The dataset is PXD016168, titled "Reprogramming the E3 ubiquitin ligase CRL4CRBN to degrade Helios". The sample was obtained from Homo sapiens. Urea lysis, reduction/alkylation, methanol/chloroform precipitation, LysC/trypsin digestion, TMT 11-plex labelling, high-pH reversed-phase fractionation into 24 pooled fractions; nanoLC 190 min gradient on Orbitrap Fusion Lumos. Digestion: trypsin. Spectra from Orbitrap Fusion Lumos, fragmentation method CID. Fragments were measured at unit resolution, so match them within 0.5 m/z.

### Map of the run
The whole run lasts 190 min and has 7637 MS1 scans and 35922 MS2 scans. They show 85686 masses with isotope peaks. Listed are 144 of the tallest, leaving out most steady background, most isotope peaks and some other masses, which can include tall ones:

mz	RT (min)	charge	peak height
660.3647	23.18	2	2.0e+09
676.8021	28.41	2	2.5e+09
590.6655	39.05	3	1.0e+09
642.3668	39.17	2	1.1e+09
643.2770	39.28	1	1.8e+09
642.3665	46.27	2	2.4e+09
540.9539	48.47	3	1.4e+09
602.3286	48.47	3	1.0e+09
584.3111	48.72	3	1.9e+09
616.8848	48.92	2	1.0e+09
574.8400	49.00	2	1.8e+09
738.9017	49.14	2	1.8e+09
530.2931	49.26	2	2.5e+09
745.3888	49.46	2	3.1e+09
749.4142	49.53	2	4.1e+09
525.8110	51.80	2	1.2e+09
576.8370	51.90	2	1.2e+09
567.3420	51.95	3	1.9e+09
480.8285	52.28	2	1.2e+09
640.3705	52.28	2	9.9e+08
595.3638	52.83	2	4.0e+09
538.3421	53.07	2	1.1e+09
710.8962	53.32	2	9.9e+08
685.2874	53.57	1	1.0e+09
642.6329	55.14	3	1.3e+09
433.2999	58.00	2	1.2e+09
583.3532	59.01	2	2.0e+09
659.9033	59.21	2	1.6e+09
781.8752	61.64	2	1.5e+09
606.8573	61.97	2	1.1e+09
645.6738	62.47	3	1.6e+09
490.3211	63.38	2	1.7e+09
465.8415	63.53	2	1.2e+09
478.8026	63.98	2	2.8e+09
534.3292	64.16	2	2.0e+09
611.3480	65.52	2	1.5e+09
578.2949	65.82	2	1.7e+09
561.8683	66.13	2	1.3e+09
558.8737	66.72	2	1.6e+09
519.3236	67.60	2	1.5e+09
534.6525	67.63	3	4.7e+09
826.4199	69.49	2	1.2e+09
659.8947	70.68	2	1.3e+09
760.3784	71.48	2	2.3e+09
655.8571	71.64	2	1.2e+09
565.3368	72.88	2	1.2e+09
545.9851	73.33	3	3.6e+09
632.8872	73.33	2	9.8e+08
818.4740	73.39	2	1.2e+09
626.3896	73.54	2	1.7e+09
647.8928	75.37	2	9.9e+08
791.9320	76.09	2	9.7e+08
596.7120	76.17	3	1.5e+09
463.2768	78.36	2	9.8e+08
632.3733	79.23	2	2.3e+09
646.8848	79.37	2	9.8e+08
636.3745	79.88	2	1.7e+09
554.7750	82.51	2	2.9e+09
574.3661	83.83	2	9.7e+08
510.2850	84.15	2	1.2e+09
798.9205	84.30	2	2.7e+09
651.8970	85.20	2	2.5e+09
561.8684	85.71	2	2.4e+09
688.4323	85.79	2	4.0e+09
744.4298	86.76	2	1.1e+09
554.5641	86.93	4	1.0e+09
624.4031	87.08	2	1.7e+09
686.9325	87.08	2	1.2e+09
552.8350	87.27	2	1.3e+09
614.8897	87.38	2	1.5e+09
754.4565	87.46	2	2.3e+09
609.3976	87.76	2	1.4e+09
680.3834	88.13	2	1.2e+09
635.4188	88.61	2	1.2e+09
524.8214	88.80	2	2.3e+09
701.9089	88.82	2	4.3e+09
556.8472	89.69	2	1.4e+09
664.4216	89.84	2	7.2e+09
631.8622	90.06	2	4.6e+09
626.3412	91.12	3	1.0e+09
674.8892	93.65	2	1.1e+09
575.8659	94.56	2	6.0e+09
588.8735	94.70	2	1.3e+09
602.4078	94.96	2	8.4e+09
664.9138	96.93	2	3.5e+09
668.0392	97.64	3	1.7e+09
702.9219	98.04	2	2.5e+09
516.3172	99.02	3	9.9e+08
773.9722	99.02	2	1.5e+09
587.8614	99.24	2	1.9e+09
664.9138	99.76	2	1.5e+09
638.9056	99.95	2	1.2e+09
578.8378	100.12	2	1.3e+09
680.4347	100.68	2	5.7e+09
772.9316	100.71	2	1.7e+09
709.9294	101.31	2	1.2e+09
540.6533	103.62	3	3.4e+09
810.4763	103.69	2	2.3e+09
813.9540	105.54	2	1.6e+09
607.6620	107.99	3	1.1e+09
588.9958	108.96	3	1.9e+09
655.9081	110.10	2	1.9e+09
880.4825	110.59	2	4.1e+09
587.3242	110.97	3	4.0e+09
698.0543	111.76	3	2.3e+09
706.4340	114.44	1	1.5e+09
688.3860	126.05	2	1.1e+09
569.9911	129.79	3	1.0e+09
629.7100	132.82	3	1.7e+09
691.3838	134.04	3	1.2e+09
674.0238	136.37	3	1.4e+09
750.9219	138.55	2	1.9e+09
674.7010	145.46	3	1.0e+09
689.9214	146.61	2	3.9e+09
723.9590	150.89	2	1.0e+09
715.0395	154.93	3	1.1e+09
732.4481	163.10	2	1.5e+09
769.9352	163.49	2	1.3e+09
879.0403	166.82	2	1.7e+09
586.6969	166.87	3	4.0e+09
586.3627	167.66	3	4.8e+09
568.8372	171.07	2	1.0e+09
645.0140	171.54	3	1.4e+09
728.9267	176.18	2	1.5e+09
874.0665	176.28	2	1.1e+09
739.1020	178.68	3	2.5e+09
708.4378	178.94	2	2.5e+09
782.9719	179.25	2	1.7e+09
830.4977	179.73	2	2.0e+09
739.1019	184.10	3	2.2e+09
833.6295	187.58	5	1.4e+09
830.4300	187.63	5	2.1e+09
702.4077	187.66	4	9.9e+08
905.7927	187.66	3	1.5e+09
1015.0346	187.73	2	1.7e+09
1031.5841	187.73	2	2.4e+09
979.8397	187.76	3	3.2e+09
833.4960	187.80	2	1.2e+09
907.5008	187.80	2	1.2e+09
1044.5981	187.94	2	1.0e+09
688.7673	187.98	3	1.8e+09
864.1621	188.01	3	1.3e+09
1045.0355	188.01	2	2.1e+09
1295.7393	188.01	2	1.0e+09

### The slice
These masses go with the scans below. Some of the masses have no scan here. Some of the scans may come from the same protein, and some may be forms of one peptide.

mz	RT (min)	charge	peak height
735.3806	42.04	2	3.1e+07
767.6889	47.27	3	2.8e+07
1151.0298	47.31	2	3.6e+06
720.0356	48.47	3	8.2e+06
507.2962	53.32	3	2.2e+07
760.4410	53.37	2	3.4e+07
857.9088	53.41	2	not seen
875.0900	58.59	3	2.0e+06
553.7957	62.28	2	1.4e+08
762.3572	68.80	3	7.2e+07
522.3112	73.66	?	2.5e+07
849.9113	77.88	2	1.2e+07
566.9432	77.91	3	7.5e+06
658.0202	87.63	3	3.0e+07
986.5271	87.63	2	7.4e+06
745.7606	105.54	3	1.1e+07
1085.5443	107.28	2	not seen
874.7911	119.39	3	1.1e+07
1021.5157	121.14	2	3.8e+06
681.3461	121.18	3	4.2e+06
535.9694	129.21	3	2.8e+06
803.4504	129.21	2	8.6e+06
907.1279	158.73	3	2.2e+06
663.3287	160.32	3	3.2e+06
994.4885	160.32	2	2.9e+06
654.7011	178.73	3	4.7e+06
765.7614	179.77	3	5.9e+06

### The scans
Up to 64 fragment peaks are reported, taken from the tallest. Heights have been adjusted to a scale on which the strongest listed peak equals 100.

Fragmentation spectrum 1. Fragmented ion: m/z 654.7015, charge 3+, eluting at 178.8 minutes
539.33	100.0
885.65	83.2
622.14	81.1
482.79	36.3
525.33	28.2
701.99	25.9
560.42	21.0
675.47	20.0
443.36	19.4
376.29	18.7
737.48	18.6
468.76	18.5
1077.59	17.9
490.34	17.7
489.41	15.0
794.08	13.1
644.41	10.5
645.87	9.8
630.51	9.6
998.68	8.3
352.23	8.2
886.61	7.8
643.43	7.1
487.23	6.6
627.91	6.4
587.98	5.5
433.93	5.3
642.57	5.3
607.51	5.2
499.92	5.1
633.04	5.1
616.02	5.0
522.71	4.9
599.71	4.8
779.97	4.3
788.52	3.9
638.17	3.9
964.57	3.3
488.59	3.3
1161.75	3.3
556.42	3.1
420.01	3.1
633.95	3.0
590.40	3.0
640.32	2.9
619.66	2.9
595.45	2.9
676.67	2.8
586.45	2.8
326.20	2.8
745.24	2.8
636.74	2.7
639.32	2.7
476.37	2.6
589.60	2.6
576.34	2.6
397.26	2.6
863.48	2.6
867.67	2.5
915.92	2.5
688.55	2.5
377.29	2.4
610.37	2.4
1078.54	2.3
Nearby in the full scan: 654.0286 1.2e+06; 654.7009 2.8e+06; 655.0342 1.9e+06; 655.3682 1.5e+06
Ranking:
#1 (+229.16)-RTS(+79.97)FYLPLDAIK(+229.16): probable
#2 (+229.16)-RT(+79.97)SFYLPLDAIK(+229.16): outside chance
Fragment matches (first sequence): y1 +K(+229.16) 376.29; y2 +I 489.41; y3 +A 560.42; y4 +D 675.47; y5 +L 788.52; y6 +P 885.65; y6^2+ 443.36; y7 +L 998.68; y7^2+ 499.92; y8 +Y 1161.75; b5 964.57; b5^2+ 482.79; b6 +L 1077.59; b6^2+ 539.33; b7^2+ +P 587.98; b8^2+ +L 644.41; b9^2+ +D 701.99; b10^2+ +A 737.48; b11^2+ +I 794.08; y9-H2O^2+ 645.87; b3-H3PO4 556.42; b4-H3PO4^2+ 352.23; b5-H3PO4^2+ 433.93; b6-H3PO4^2+ 490.34; b8-H3PO4^2+ 595.45; b10-H3PO4^2+ 688.55; b11-H3PO4^2+ 745.24; p-H3PO4^3+ 622.14; y1 iso1 377.29; y4 iso1 676.67; y6 iso1 886.61; b6 iso1 1078.54

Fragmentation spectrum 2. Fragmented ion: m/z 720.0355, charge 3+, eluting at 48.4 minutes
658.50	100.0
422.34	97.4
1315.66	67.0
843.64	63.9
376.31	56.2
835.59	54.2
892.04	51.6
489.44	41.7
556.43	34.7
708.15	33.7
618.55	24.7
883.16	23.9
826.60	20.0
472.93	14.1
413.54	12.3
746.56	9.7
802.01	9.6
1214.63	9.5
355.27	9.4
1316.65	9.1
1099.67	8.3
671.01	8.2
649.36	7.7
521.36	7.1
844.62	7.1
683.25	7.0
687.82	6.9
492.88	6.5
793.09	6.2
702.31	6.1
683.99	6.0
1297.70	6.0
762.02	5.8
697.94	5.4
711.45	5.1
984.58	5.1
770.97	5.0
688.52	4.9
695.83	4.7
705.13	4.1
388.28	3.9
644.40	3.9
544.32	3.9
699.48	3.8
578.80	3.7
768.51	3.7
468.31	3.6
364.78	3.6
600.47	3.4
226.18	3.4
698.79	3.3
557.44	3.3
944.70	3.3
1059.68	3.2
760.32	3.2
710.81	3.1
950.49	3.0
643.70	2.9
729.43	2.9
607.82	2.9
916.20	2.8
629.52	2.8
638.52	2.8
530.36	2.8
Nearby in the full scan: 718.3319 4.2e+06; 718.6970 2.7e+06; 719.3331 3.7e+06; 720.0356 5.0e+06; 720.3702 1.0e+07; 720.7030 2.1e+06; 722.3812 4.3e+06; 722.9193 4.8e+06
Ranking:
#1 (+229.16)-ASPAPDDTDDTPQELK(+229.16): secure
Fragment matches: y1 +K(+229.16) 376.31; y2 +L 489.44; y3 +E 618.55; y4 +Q 746.56; y5 +P 843.64; y5^2+ 422.34; y6 +T 944.70; y6^2+ 472.93; y7 +D 1059.68; y7^2+ 530.36; y9^2+ +TD 638.52; y12^2+ +PDD 802.01; b2 +(+229.16)-AS 388.28; b4 +PA 556.43; b6 +PD 768.51; b8 +DT 984.58; b8^2+ 492.88; b9 +D 1099.67; b10 +D 1214.63; b10^2+ 607.82; b11 +T 1315.66; b11^2+ 658.50; b13^2+ +PQ 770.97; b14^2+ +E 835.59; b15^2+ +L 892.04; y3-H2O 600.47; y5-H2O^2+ 413.54; b11-H2O 1297.70; b11-H2O^2+ 649.36; b12-H2O^2+ 697.94; b13-H2O^2+ 762.02; b15-H2O^2+ 883.16; y5-NH3 or b14-H2O^2+ 826.60; b4 iso1 557.44; y5 iso1 844.62; b11 iso1 1316.65

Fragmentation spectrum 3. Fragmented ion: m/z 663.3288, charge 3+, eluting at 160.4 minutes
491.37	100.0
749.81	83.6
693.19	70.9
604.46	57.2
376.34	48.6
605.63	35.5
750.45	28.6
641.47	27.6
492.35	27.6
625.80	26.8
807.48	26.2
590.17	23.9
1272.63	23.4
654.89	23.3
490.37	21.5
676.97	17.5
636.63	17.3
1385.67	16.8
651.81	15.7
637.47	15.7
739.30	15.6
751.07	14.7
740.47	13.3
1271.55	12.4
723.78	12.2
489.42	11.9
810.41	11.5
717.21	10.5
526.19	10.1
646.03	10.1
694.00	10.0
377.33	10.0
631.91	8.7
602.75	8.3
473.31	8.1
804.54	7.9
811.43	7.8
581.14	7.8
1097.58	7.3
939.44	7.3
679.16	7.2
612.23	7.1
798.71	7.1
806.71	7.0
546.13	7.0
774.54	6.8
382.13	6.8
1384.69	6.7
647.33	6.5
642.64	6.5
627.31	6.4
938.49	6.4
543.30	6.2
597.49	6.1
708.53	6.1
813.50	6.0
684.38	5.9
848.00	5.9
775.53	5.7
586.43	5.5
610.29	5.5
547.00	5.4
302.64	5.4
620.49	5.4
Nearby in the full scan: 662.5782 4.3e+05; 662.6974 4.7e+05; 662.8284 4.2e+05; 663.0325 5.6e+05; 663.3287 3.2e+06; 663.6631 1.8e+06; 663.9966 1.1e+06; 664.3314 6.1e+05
Ranking:
#1 YMSPMEAQEFGILDK(+229.16): secure
Fragment matches: y1 +K(+229.16) 376.34; y2 +D 491.37; y3 +L 604.46; y5 +GI 774.54; y7^2+ +EF 526.19; y8^2+ +Q 590.17; y9^2+ +A 625.80; b3 +YMS 382.13; b5 +PM 610.29; b6 +E 739.30; b7 +A 810.41; b8 +Q 938.49; b11 +EFG 1271.55; b11^2+ 636.63; b12 +I 1384.69; b12^2+ 693.19; b13^2+ +L 749.81; y2-H2O 473.31; y3-H2O 586.43; b11-H2O^2+ 627.31; y1 iso1 377.33; y2 iso1 492.35

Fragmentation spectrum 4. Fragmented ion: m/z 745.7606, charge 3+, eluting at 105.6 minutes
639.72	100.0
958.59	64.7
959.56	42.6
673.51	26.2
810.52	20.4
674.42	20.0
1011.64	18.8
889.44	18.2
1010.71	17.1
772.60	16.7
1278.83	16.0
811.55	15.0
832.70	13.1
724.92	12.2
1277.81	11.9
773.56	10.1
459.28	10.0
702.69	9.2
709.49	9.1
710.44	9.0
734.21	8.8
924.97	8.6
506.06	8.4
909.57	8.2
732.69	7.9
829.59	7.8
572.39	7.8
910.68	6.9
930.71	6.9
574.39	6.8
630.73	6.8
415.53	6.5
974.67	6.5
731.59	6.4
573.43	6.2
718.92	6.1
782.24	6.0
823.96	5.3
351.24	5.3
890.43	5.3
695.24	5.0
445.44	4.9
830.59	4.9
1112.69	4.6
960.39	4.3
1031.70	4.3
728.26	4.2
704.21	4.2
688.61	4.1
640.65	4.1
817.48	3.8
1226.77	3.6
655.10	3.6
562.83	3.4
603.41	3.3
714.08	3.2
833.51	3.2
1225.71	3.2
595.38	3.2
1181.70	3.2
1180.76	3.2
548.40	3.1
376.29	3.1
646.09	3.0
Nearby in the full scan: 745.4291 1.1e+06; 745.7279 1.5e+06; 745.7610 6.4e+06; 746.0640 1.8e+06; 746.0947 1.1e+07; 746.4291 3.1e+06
Ranking:
#1 (+229.16)-VSSAVVGEPGITVTHLAVNR: secure
Fragment matches: y4 459.28; y5 +L 572.39; y6 +H 709.49; y7 +T 810.52; y8 +V 909.57; y9 +T 1010.71; y9^2+ 506.06; y11 +GI 1180.76; y12 +P 1277.81; y12^2+ 639.72; y14^2+ +GE 732.69; y15^2+ +V 782.24; b4 574.39; b5 +V 673.51; b6 +V 772.60; b7 +G 829.59; b8 +E 958.59; b10 +PG 1112.69; b11 +I 1225.71; b15^2+ 832.70; b16^2+ +L 889.44; b17^2+ +A 924.97; b6 iso1 773.56; b7 iso1 830.59; b8 iso1 959.56

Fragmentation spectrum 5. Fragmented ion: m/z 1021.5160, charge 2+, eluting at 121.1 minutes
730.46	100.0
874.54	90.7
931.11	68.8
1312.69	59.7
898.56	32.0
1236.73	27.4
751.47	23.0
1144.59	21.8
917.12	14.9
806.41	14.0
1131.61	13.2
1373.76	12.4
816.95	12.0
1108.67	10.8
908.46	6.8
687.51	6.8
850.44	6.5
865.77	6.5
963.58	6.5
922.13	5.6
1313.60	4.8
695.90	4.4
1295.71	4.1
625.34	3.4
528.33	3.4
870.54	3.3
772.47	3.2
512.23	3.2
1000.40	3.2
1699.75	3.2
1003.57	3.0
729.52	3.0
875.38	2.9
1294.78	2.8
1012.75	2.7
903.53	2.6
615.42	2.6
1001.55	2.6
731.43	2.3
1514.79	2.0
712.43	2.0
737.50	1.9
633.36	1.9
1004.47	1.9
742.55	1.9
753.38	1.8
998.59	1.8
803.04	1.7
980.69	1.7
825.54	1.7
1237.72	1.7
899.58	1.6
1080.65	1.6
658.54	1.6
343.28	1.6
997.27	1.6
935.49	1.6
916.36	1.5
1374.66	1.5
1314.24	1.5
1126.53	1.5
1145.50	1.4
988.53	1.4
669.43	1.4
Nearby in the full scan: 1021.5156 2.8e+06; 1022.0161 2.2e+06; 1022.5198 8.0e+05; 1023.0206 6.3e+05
Ranking:
#1 (+229.16)-LGQSDPAPLQHQMDIY: secure
Fragment matches: y6 806.41; y9 +PLQ 1144.59; y11 +PA 1312.69; y15 1699.75; y15^2+ 850.44; b1 +(+229.16)-L 343.28; b3 +GQ 528.33; b4 +S 615.42; b5 +D 730.46; b7 +PA 898.56; b9 +PL 1108.67; b10 +Q 1236.73; b11 +H 1373.76; b11^2+ 687.51; b12^2+ +Q 751.47; b13^2+ +M 816.95; b14^2+ +D 874.54; b15^2+ +I 931.11; y11-H2O 1294.78; y11-NH3 1295.71; b5-H2O 712.43; a7 870.54; p-H2O^2+ 1012.75; b5 iso1 731.43; b7 iso1 899.58; y9 iso1 1145.50; b10 iso1 1237.72; y11 iso1 1313.60; b11 iso1 1374.66

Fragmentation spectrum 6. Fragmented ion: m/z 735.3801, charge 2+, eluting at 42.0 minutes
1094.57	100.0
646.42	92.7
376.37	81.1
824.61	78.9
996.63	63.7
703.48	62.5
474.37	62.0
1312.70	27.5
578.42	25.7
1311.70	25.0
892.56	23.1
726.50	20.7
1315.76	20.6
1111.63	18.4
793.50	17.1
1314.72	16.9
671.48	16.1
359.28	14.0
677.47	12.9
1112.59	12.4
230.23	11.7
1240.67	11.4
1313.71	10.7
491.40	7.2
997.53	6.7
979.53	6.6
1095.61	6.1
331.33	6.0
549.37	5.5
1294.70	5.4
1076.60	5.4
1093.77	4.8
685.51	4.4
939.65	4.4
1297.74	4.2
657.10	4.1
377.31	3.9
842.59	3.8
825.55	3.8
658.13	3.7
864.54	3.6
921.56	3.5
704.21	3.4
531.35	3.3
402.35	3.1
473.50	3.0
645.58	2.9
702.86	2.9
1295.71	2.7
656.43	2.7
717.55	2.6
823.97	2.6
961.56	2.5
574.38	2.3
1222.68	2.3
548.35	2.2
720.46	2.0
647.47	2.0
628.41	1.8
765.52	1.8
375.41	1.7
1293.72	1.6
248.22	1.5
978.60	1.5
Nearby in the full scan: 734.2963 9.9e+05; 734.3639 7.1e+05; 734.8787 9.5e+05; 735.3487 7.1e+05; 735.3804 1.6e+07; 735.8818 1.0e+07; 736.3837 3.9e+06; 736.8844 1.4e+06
Ranking:
#1 (+229.16)-EDGDFVSDK(+229.16): secure
Fragment matches: y1 +K(+229.16) 376.37; y2 +D 491.40; y3 +S 578.42; y4 +V 677.47; y5 +F 824.61; y6 +D 939.65; y7 +G 996.63; y8 +D 1111.63; b1 +(+229.16)-E 359.28; b2 +D 474.37; b3 +G 531.35; b4 +D 646.42; b5 +F 793.50; b6 +V 892.56; b7 +S 979.53; b8 +D 1094.57; y6-H2O 921.56; y7-H2O 978.60; y8-H2O 1093.77; b4-H2O 628.41; b7-H2O 961.56; b8-H2O 1076.60; a1 331.33; a6 864.54; p-H2O^2+ 726.50; y1 iso1 377.31; b4 iso1 647.47; y5 iso1 825.55; y7 iso1 997.53; b8 iso1 1095.61; y8 iso1 1112.59

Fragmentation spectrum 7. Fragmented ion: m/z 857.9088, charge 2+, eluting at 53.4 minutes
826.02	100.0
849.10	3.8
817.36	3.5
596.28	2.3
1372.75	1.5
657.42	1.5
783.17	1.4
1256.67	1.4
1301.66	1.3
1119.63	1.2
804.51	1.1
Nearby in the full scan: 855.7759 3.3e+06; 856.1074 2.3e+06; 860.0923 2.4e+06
Ranking:
#1 (+229.16)-AINEM(+15.99)SVEC(+57.02)NFR: probable
Fragment matches: y4 596.28; b4 657.42; b5 +M(+15.99) 804.51; b8 +SVE 1119.63; p-H2O^2+ 849.10

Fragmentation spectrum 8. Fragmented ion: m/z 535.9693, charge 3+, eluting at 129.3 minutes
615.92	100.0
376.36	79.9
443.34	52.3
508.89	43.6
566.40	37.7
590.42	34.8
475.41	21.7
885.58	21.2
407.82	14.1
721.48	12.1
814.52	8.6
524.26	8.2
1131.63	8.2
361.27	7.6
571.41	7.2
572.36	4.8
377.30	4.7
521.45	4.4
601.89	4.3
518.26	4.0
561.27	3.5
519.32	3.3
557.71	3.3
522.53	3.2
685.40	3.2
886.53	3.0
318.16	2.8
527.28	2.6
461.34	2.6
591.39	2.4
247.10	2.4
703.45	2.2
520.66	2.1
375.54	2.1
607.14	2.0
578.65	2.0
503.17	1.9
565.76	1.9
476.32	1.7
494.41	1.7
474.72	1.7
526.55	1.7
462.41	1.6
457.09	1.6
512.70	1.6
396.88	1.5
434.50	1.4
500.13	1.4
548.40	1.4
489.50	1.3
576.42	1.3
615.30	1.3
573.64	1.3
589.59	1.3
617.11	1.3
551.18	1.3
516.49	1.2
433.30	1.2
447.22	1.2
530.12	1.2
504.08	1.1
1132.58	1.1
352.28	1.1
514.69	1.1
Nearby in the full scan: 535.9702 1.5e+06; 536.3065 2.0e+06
Ranking:
#1 (+229.16)-DLINEAMDVK(+229.16): secure
Fragment matches: y1 +K(+229.16) 376.36; y2 +V 475.41; y3 +D 590.42; y4 +M 721.48; y4^2+ 361.27; y6^2+ +EA 461.34; y7^2+ +N 518.26; b3 +(+229.16)-DLI 571.41; b4 +N 685.40; b5 +E 814.52; b5^2+ 407.82; b6 +A 885.58; b6^2+ 443.34; b7^2+ +M 508.89; b8 +D 1131.63; b8^2+ 566.40; b9^2+ +V 615.92; y4-H2O 703.45; y1 iso1 377.30; y2 iso1 476.32; y3 iso1 591.39; b6 iso1 886.53; b8 iso1 1132.58

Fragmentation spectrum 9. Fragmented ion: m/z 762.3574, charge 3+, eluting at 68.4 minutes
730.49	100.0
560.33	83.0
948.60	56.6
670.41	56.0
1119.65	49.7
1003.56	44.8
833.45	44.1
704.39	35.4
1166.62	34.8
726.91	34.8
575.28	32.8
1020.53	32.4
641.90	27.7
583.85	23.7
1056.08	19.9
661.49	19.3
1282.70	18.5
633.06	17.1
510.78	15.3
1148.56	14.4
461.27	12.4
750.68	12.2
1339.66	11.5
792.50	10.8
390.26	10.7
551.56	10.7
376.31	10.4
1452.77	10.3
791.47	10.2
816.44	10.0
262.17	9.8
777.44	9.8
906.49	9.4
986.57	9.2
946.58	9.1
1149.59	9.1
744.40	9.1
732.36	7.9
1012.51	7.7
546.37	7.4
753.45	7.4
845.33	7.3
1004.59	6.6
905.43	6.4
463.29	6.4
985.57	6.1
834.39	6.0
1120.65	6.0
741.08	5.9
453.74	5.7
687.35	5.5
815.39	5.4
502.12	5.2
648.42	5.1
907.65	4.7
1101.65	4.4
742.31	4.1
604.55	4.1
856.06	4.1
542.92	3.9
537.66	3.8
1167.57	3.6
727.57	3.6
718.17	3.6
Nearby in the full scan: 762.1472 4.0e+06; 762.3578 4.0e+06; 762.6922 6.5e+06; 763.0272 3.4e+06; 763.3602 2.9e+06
Ranking:
#1 (+229.16)-MATDEENVYGLEENAQSR: secure
Fragment matches: y2 +SR 262.17; y3 +Q 390.26; y4 +A 461.27; y5 +N 575.28; y6 +E 704.39; y7 +E 833.45; y8 +L 946.58; y9 +G 1003.56; y10 +Y 1166.62; y10^2+ 583.85; b4 648.42; b5 +E 777.44; b6 +E 906.49; b6^2+ 453.74; b7 +N 1020.53; b7^2+ 510.78; b8 +V 1119.65; b8^2+ 560.33; b9 +Y 1282.70; b9^2+ 641.90; b10 +G 1339.66; b10^2+ 670.41; b11 +L 1452.77; b11^2+ 726.91; b12^2+ +E 791.47; b13^2+ +E 856.06; b15^2+ +NA 948.60; b16^2+ +Q 1012.51; b17^2+ +S 1056.08; y6-NH3 687.35; y7-H2O 815.39; y7-NH3 816.44; y9-H2O 985.57; y10-H2O 1148.56; b8-H2O 1101.65; b10-H2O^2+ 661.49; y7 iso1 834.39; b6 iso1 907.65; y9 iso1 1004.59; b8 iso1 1120.65; y10-H2O iso1 1149.59; y10 iso1 1167.57

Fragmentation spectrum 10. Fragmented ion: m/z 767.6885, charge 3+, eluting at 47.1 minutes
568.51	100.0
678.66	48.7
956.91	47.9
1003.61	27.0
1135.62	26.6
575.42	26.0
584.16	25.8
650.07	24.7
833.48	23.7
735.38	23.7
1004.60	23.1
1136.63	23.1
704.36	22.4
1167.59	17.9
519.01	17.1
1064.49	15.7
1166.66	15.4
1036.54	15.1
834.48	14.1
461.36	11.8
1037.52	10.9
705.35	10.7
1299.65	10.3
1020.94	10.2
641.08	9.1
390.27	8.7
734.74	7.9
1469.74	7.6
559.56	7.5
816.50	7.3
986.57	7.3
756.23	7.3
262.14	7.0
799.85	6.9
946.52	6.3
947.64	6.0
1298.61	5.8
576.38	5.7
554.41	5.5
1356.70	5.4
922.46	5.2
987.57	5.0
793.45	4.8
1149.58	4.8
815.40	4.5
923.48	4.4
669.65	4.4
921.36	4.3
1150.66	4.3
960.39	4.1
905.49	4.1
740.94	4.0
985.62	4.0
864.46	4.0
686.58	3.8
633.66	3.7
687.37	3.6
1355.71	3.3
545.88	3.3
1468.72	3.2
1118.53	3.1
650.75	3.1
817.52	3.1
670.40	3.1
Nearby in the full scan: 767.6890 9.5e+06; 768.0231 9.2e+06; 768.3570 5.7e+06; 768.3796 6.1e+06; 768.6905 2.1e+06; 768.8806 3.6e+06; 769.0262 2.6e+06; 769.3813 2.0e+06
Against scan 9, the neutral mass is about 15.99 Da heavier. Shared peaks include that scan's y4, y5, y6, y7, y8, y9, y10 and y10^2+. Shifted by that mass, divided by the ion's charge: scan 9's b5 to 793.45, b6 to 922.46, b7 to 1036.54, b7^2+ to 519.01, b8 to 1135.62.
Ranking:
#1 (+229.16)-M(+15.99)ATDEENVYGLEENAQSR: secure
Fragment matches: y2 +SR 262.14; y3 +Q 390.27; y4 +A 461.36; y5 +N 575.42; y6 +E 704.36; y7 +E 833.48; y8 +L 946.52; y9 +G 1003.61; y10 +Y 1166.66; y10^2+ 584.16; y11^2+ +V 633.66; b5 793.45; b6 +E 922.46; b7 +N 1036.54; b7^2+ 519.01; b8 +V 1135.62; b8^2+ 568.51; b9 +Y 1298.61; b9^2+ 650.07; b10 +G 1355.71; b10^2+ 678.66; b11 +L 1468.72; b15^2+ 956.91; b16^2+ +Q 1020.94; y7-H2O 815.40; y7-NH3 816.50; y9-H2O 985.62; y9-NH3 986.57; y10-NH3 1149.58; b8-NH3 1118.53; b9-H2O^2+ 641.08; y5 iso1 576.38; y6 iso1 705.35; y7-NH3 iso1 817.52; y7 iso1 834.48; y9-NH3 iso1 987.57; b7 iso1 1037.52; b8 iso1 1136.63; y10-NH3 iso1 1150.66

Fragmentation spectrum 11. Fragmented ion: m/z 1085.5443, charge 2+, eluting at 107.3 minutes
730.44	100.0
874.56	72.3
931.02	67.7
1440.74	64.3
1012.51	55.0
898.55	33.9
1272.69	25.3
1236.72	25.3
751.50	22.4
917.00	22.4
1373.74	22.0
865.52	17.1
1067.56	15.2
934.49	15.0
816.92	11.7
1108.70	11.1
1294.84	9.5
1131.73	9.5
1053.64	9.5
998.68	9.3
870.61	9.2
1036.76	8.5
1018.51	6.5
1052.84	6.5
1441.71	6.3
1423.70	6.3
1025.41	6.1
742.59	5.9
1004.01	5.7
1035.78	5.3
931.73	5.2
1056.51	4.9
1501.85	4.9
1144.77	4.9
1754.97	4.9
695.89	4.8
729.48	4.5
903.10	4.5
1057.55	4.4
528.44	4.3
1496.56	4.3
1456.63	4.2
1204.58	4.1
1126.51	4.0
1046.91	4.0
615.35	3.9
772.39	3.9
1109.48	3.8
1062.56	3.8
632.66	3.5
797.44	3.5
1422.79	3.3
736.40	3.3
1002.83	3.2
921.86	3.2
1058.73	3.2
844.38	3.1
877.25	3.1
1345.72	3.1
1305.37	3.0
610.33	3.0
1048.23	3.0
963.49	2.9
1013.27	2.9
Against scan 5, this peptide measures about 128.06 Da heavier. The peaks in common include scan 5's b7, b9, b10, b11, b12^2+, b13^2+, b14^2+ and b15^2+. Moved by the same mass: that scan's y6 to 934.49 (y7 here), y9 to 1272.69 (y10 here), y11 to 1440.74 (y12 here).
Ranking:
#1 (+229.16)-LGQSDPAPLQHQMDIYQ: secure
Fragment matches: y6 797.44; y7 +H 934.49; y8 +Q 1062.56; y10 +PL 1272.69; y12 +PA 1440.74; b3 +(+229.16)-LGQ 528.44; b4 +S 615.35; b5 +D 730.44; b7 +PA 898.55; b9 +PL 1108.70; b10 +Q 1236.72; b11 +H 1373.74; b12 +Q 1501.85; b12^2+ 751.50; b13^2+ +M 816.92; b14^2+ +D 874.56; b15^2+ +I 931.02; b16^2+ +Y 1012.51; y12-H2O 1422.79; y12-NH3 1423.70; b14-H2O^2+ 865.52; a7 870.61; y12 iso1 1441.71

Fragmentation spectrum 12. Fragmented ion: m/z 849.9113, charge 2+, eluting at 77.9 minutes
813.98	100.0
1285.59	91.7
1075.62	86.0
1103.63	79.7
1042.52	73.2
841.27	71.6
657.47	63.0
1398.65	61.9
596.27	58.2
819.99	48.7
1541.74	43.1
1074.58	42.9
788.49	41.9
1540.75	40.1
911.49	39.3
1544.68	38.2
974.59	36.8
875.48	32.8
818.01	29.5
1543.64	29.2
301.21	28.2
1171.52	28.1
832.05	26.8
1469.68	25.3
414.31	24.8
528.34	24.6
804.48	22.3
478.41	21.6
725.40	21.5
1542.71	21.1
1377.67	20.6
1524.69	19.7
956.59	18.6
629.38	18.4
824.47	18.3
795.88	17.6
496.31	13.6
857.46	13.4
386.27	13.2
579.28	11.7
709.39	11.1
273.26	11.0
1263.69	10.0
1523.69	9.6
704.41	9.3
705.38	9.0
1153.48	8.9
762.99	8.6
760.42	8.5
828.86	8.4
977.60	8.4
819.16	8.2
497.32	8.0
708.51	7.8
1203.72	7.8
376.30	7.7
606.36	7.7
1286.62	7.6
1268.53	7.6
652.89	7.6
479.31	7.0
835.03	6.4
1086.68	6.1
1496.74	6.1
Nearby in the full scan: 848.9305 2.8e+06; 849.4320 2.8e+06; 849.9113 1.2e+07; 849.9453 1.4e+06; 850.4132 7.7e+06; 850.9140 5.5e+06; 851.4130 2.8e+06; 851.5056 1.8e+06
Against scan 7, this peptide measures about 16.00 Da lighter. Recurring here: that scan's b4 and y4. Moved by the same mass: scan 7's b5 to 788.49, b8 to 1103.63.
Ranking:
#1 (+229.16)-AINEMSVEC(+57.02)NFR: secure
Fragment matches: y4 596.27; y5 +E 725.40; y6 +V 824.47; y7 +S 911.49; y8 +M 1042.52; y9 +E 1171.52; y10 +N 1285.59; y11 +I 1398.65; b1 +(+229.16)-A 301.21; b2 +I 414.31; b3 +N 528.34; b4 +E 657.47; b5 +M 788.49; b6 +S 875.48; b7 +V 974.59; b8 +E 1103.63; b9 +C(+57.02) 1263.69; b10 +N 1377.67; b11 +F 1524.69; y4-NH3 579.28; y5-NH3 708.51; y9-H2O 1153.48; y10-NH3 1268.53; b6-H2O 857.46; b7-H2O 956.59; b8-NH3 1086.68; a1 273.26; a2 386.27; a4 629.38; a5 760.42; a11 1496.74; p-H2O^2+ 841.27; y10 iso1 1286.62

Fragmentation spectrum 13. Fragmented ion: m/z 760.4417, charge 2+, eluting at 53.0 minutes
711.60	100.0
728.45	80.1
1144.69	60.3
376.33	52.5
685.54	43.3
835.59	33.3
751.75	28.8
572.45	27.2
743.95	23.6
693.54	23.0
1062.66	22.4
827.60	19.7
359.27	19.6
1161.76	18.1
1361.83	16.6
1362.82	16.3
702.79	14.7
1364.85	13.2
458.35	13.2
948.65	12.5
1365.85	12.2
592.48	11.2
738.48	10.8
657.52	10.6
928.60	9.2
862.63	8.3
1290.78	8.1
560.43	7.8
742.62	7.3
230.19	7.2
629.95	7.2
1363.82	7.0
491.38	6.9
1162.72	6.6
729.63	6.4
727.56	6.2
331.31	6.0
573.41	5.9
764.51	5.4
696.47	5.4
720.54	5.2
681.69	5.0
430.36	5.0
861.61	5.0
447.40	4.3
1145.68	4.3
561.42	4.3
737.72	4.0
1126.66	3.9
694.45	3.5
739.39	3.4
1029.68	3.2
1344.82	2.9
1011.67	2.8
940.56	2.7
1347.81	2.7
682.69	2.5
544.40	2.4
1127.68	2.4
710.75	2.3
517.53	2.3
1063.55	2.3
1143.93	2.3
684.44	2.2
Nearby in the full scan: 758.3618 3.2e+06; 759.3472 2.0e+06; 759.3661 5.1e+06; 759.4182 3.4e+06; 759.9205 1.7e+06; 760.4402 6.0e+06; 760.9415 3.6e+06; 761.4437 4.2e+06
Ranking:
#1 (+229.16)-EVNLAATTDK(+229.16): secure
Fragment matches: y1 +K(+229.16) 376.33; y2 +D 491.38; y3 +T 592.48; y4 +T 693.54; y5 +A 764.51; y6 +A 835.59; y7 +L 948.65; y8 +N 1062.66; y9 +V 1161.76; b1 +(+229.16)-E 359.27; b2 +V 458.35; b3 +N 572.45; b4 +L 685.54; b6 +AA 827.60; b7 +T 928.60; b8 +T 1029.68; b9 +D 1144.69; b5-H2O 738.48; b8-H2O 1011.67; b9-H2O 1126.66; a1 331.31; a2 430.36; a3 544.40; a4 657.52; p-H2O^2+ 751.75; b3 iso1 573.41; y4 iso1 694.45; b5-H2O iso1 739.39; y8 iso1 1063.55; b9 iso1 1145.68; y9 iso1 1162.72

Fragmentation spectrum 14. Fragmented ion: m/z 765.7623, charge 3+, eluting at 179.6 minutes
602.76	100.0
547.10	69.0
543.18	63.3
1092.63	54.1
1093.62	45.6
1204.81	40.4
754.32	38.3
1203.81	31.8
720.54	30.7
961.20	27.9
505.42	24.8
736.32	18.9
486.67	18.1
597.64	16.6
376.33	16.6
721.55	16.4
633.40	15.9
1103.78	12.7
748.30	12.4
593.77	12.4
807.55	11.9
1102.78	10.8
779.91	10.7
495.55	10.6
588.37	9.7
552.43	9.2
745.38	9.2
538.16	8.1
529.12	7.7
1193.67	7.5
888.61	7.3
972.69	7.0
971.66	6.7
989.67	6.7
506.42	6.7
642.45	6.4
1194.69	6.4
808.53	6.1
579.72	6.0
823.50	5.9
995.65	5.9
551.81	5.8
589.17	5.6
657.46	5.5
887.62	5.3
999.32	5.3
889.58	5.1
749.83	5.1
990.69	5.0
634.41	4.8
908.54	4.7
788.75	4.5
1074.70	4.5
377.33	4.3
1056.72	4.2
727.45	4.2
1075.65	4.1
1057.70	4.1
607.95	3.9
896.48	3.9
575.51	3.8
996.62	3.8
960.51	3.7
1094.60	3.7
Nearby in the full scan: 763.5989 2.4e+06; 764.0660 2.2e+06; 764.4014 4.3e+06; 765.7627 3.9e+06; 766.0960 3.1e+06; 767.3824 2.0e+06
Ranking:
#1 (+229.16)-VLMFPATLTPSTSSQEK(+229.16): secure
Fragment matches: y1 +K(+229.16) 376.33; y2 +E 505.42; y3 +Q 633.40; y5 +SS 807.55; y6 +T 908.54; y7 +S 995.65; y8 +P 1092.63; y8^2+ 547.10; y9 +T 1193.67; y9^2+ 597.64; b6 888.61; b7 +T 989.67; b7^2+ 495.55; b8 +L 1102.78; b9 +T 1203.81; b9^2+ 602.76; b12^2+ +PST 745.38; y9-H2O^2+ 588.37; b7-H2O 971.66; b8-H2O^2+ 543.18; y4 or b4 720.54; y1 iso1 377.33; y2 iso1 506.42; y3 iso1 634.41; y5 iso1 808.53; b6 iso1 889.58; b7 iso1 990.69; y7 iso1 996.62; y8 iso1 1093.62; y9 iso1 1194.69

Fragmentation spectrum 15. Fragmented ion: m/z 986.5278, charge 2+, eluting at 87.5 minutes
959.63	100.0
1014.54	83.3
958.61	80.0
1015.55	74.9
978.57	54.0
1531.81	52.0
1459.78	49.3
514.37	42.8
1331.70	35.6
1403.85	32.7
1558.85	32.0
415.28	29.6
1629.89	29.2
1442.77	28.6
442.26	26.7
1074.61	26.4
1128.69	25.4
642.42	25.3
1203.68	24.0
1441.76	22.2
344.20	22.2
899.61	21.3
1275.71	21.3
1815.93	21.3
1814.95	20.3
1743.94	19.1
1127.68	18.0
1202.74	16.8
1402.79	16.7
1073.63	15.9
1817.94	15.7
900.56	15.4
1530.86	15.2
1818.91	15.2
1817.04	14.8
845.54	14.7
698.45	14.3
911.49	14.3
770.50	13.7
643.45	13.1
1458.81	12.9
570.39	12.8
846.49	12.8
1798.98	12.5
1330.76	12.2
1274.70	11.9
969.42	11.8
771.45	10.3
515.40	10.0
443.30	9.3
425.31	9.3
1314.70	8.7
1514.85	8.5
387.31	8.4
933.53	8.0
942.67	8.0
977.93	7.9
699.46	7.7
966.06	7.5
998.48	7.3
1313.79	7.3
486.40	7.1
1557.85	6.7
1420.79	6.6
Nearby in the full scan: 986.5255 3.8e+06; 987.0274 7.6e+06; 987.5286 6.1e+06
Ranking:
#1 (+229.16)-NAVQQEDLFQQPGLR: secure
Fragment matches: y4 442.26; y5 +Q 570.39; y6 +Q 698.45; y7 +F 845.54; y8 +L 958.61; y9 +D 1073.63; y10 +E 1202.74; y11 +Q 1330.76; y12 +Q 1458.81; y13 +V 1557.85; b1 +(+229.16)-N 344.20; b2 +A 415.28; b3 +V 514.37; b4 +Q 642.42; b5 +Q 770.50; b6 +E 899.61; b7 +D 1014.54; b8 +L 1127.68; b9 +F 1274.70; b10 +Q 1402.79; b11 +Q 1530.86; y4-NH3 425.31; y11-NH3 1313.79; y12-NH3 1441.76; a2 387.31; a3 486.40; y4 iso1 443.30; b3 iso1 515.40; b4 iso1 643.45; y6 iso1 699.46; b6 iso1 900.56

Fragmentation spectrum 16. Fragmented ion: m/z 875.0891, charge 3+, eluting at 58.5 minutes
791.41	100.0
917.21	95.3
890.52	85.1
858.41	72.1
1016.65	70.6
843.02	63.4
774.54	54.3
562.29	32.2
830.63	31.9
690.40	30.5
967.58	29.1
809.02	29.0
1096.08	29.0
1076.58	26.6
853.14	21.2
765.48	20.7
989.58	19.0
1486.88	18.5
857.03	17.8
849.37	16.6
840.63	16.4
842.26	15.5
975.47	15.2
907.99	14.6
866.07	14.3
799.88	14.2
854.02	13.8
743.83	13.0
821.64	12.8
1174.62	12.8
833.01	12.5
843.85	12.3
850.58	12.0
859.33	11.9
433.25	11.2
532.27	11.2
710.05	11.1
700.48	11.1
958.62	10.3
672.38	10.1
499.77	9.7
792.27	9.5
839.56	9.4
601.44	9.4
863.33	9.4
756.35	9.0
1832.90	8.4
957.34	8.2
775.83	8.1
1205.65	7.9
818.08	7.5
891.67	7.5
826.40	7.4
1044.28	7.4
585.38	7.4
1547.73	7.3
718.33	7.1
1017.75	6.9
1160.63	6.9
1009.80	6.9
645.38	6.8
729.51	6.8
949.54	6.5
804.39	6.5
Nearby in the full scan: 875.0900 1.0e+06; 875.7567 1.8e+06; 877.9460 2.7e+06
Ranking:
#1 (+229.16)-LNQSGTSVGTDEESVVTQEEER: secure
Fragment matches: y3 +EER 433.25; y4 +E 562.29; y5 +Q 690.40; y6 +T 791.41; y7 +V 890.52; y8 +V 989.58; y9 +S 1076.58; y10 +E 1205.65; y13^2+ +TDE 775.83; y14^2+ +G 804.39; b3 +(+229.16)-LNQ 585.38; b5 +SG 729.51; b6 +T 830.63; b8 +SV 1016.65; b10 +GT 1174.62; b11^2+ +D 645.38; b12^2+ +E 710.05; b13 +E 1547.73; b13^2+ 774.54; b14^2+ +S 818.08; b16 +VV 1832.90; b16^2+ 917.21; b19^2+ +TQE 1096.08; b20^2+ +E 1160.63; b13-H2O^2+ 765.48; b14-H2O^2+ 809.02; b15-H2O^2+ 858.41; b16-H2O^2+ 907.99; b17-H2O^2+ 958.62; b4 or y5-H2O 672.38; b17^2+ or y18-H2O^2+ 967.58; y6 iso1 792.27; y7 iso1 891.67; b8 iso1 1017.75

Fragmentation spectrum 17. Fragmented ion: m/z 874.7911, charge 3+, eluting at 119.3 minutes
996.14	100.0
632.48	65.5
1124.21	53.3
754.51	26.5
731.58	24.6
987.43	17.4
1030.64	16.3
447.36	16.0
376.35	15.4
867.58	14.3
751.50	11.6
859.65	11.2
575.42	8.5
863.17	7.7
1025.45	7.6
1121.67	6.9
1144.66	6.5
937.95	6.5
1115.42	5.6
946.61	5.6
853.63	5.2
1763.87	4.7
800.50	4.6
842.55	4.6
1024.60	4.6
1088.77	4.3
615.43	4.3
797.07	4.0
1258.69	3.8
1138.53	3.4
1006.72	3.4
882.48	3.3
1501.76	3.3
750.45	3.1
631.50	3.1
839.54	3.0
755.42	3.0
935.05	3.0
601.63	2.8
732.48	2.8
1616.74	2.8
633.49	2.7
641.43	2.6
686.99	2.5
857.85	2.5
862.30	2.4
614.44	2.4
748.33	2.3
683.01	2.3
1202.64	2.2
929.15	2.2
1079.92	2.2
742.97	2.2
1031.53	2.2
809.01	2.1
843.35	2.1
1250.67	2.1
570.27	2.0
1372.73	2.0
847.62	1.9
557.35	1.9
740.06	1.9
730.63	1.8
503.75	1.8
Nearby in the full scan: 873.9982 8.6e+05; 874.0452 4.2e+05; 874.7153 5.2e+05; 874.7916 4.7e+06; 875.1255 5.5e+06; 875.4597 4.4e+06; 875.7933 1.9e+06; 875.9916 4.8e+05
Ranking:
#1 (+229.16)-PENAIIYNNNEDFQVGQAK(+229.16): secure
Fragment matches: y1 +K(+229.16) 376.35; y2 +A 447.36; y3 +Q 575.42; y4 +G 632.48; y5 +V 731.58; y6 +Q 859.65; y7 +F 1006.72; y8 +D 1121.67; y9 +E 1250.67; y10^2+ +N 683.01; y12^2+ +NN 797.07; y14^2+ +IY 935.05; b3 +(+229.16)-PEN 570.27; b4 +A 641.43; b5 +I 754.51; b6 +I 867.58; b7 +Y 1030.64; b8 +N 1144.66; b9 +N 1258.69; b10 +N 1372.73; b10^2+ 686.99; b11 +E 1501.76; b11^2+ 751.50; b12 +D 1616.74; b12^2+ 809.01; b13 +F 1763.87; b13^2+ 882.48; b14^2+ +Q 946.61; b15^2+ +V 996.14; b16^2+ +G 1024.60; b17^2+ +Q 1088.77; b18^2+ +A 1124.21; y4-H2O 614.44; y4-NH3 615.43; y6-NH3 842.55; a6 839.54; b15-H2O^2+ or b15-NH3^2+ 987.43; y4 iso1 633.49; y5 iso1 732.48; b5 iso1 755.42; b7 iso1 1031.53

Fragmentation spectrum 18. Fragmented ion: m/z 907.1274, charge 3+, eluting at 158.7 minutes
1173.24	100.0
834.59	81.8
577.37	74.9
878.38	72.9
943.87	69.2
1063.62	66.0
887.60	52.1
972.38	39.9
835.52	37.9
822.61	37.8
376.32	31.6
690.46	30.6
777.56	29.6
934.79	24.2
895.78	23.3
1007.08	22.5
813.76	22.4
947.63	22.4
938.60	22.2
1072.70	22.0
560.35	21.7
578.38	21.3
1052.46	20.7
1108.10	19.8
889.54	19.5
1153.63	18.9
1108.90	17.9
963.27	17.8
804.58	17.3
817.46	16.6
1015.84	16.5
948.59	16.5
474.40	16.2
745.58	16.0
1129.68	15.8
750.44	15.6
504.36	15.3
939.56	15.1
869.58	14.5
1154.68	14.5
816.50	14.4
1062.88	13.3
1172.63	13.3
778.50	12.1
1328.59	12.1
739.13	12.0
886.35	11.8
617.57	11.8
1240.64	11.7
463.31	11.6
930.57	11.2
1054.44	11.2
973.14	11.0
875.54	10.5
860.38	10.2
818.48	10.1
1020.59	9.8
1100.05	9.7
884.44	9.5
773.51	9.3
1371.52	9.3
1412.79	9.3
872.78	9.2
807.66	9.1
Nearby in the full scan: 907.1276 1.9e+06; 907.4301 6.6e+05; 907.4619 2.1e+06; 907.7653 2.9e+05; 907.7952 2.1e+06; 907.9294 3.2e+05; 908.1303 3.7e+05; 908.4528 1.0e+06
Ranking:
#1 (+229.16)-PFFEGMSQSSSQTEIGSLNSK(+229.16): secure
Fragment matches: y1 +K(+229.16) 376.32; y2 +S 463.31; y3 +N 577.37; y4 +L 690.46; y5 +S 777.56; y6 +G 834.59; y7 +I 947.63; b4 750.44; b6 +GM 938.60; b8 +SQ 1153.63; b9 +S 1240.64; b13^2+ 822.61; b15^2+ +EI 943.87; b16^2+ +G 972.38; b17^2+ +S 1015.84; b20^2+ +LNS 1172.63; y3-NH3 560.35; y6-H2O 816.50; y6-NH3 817.46; y7-NH3 930.57; b2 or y7^2+ 474.40; y3 iso1 578.38; y5 iso1 778.50; y6-NH3 iso1 818.48; y6 iso1 835.52; b6 iso1 939.56; y7 iso1 948.59; b8 iso1 1154.68

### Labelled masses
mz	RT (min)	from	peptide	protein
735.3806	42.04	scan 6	(+229.16)-EDGDFVSDK(+229.16)	ZBED4
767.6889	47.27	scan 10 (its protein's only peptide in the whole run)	(+229.16)-M(+15.99)ATDEENVYGLEENAQSR	GIMAP1 (rests on one peptide)
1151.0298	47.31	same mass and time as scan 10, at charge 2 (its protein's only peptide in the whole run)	(+229.16)-M(+15.99)ATDEENVYGLEENAQSR	GIMAP1 (rests on one peptide)
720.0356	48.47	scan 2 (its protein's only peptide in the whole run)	(+229.16)-ASPAPDDTDDTPQELK(+229.16)	IPCEF1 (or a close relative) (rests on one peptide)
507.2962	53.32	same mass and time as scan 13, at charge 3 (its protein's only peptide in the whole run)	(+229.16)-EVNLAATTDK(+229.16)	RASSF5 (rests on one peptide)
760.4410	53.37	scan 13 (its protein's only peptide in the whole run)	(+229.16)-EVNLAATTDK(+229.16)	RASSF5 (rests on one peptide)
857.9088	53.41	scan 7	(+229.16)-AINEM(+15.99)SVEC(+57.02)NFR	ZBED4
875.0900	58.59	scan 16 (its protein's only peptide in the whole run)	(+229.16)-LNQSGTSVGTDEESVVTQEEER	RGPD5 (or a close relative) (rests on one peptide)
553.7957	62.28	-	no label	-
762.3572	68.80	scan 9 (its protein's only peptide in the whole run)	(+229.16)-MATDEENVYGLEENAQSR	GIMAP1 (rests on one peptide)
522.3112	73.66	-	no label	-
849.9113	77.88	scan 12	(+229.16)-AINEMSVEC(+57.02)NFR	ZBED4
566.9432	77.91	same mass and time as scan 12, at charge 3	(+229.16)-AINEMSVEC(+57.02)NFR	ZBED4
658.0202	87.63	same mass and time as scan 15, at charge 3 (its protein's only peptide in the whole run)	(+229.16)-NAVQQEDLFQQPGLR	INPP5B (rests on one peptide)
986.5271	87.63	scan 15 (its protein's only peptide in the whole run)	(+229.16)-NAVQQEDLFQQPGLR	INPP5B (rests on one peptide)
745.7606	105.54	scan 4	(+229.16)-VSSAVVGEPGITVTHLAVNR	TKT
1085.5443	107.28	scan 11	(+229.16)-LGQSDPAPLQHQMDIYQ	TKT
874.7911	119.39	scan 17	(+229.16)-PENAIIYNNNEDFQVGQAK(+229.16)	TKT
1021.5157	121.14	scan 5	(+229.16)-LGQSDPAPLQHQMDIY	TKT
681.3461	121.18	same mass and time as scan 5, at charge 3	(+229.16)-LGQSDPAPLQHQMDIY	TKT
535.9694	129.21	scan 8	(+229.16)-DLINEAMDVK(+229.16)	STK4
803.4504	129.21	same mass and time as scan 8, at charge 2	(+229.16)-DLINEAMDVK(+229.16)	STK4
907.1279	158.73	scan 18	(+229.16)-PFFEGMSQSSSQTEIGSLNSK(+229.16)	PACS1
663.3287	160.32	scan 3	YMSPMEAQEFGILDK(+229.16)	CLPP
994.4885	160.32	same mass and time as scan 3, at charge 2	YMSPMEAQEFGILDK(+229.16)	CLPP
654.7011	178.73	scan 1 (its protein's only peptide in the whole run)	(+229.16)-RTS(+79.97)FYLPLDAIK(+229.16) (site uncertain)	RASSF5 (rests on one peptide)
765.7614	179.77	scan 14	(+229.16)-VLMFPATLTPSTSSQEK(+229.16)	AFTPH

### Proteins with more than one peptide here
- Scans 1 and 13: 2 peptides of Ras association domain-containing protein 5 (RASSF5, Q8WWW0). These scans cover residues 267-288 of its 418 residues.
- Scans 4, 5, 11 and 17: 4 peptides of Transketolase (TKT, P29401). These scans cover residues 187-203, 475-493 and 572-591 of its 623 residues.
- Scans 6, 7 and 12: 2 peptides of Zinc finger BED domain-containing protein 4 (ZBED4, O75132). These scans cover residues 11-19 and 908-919 of its 1171 residues.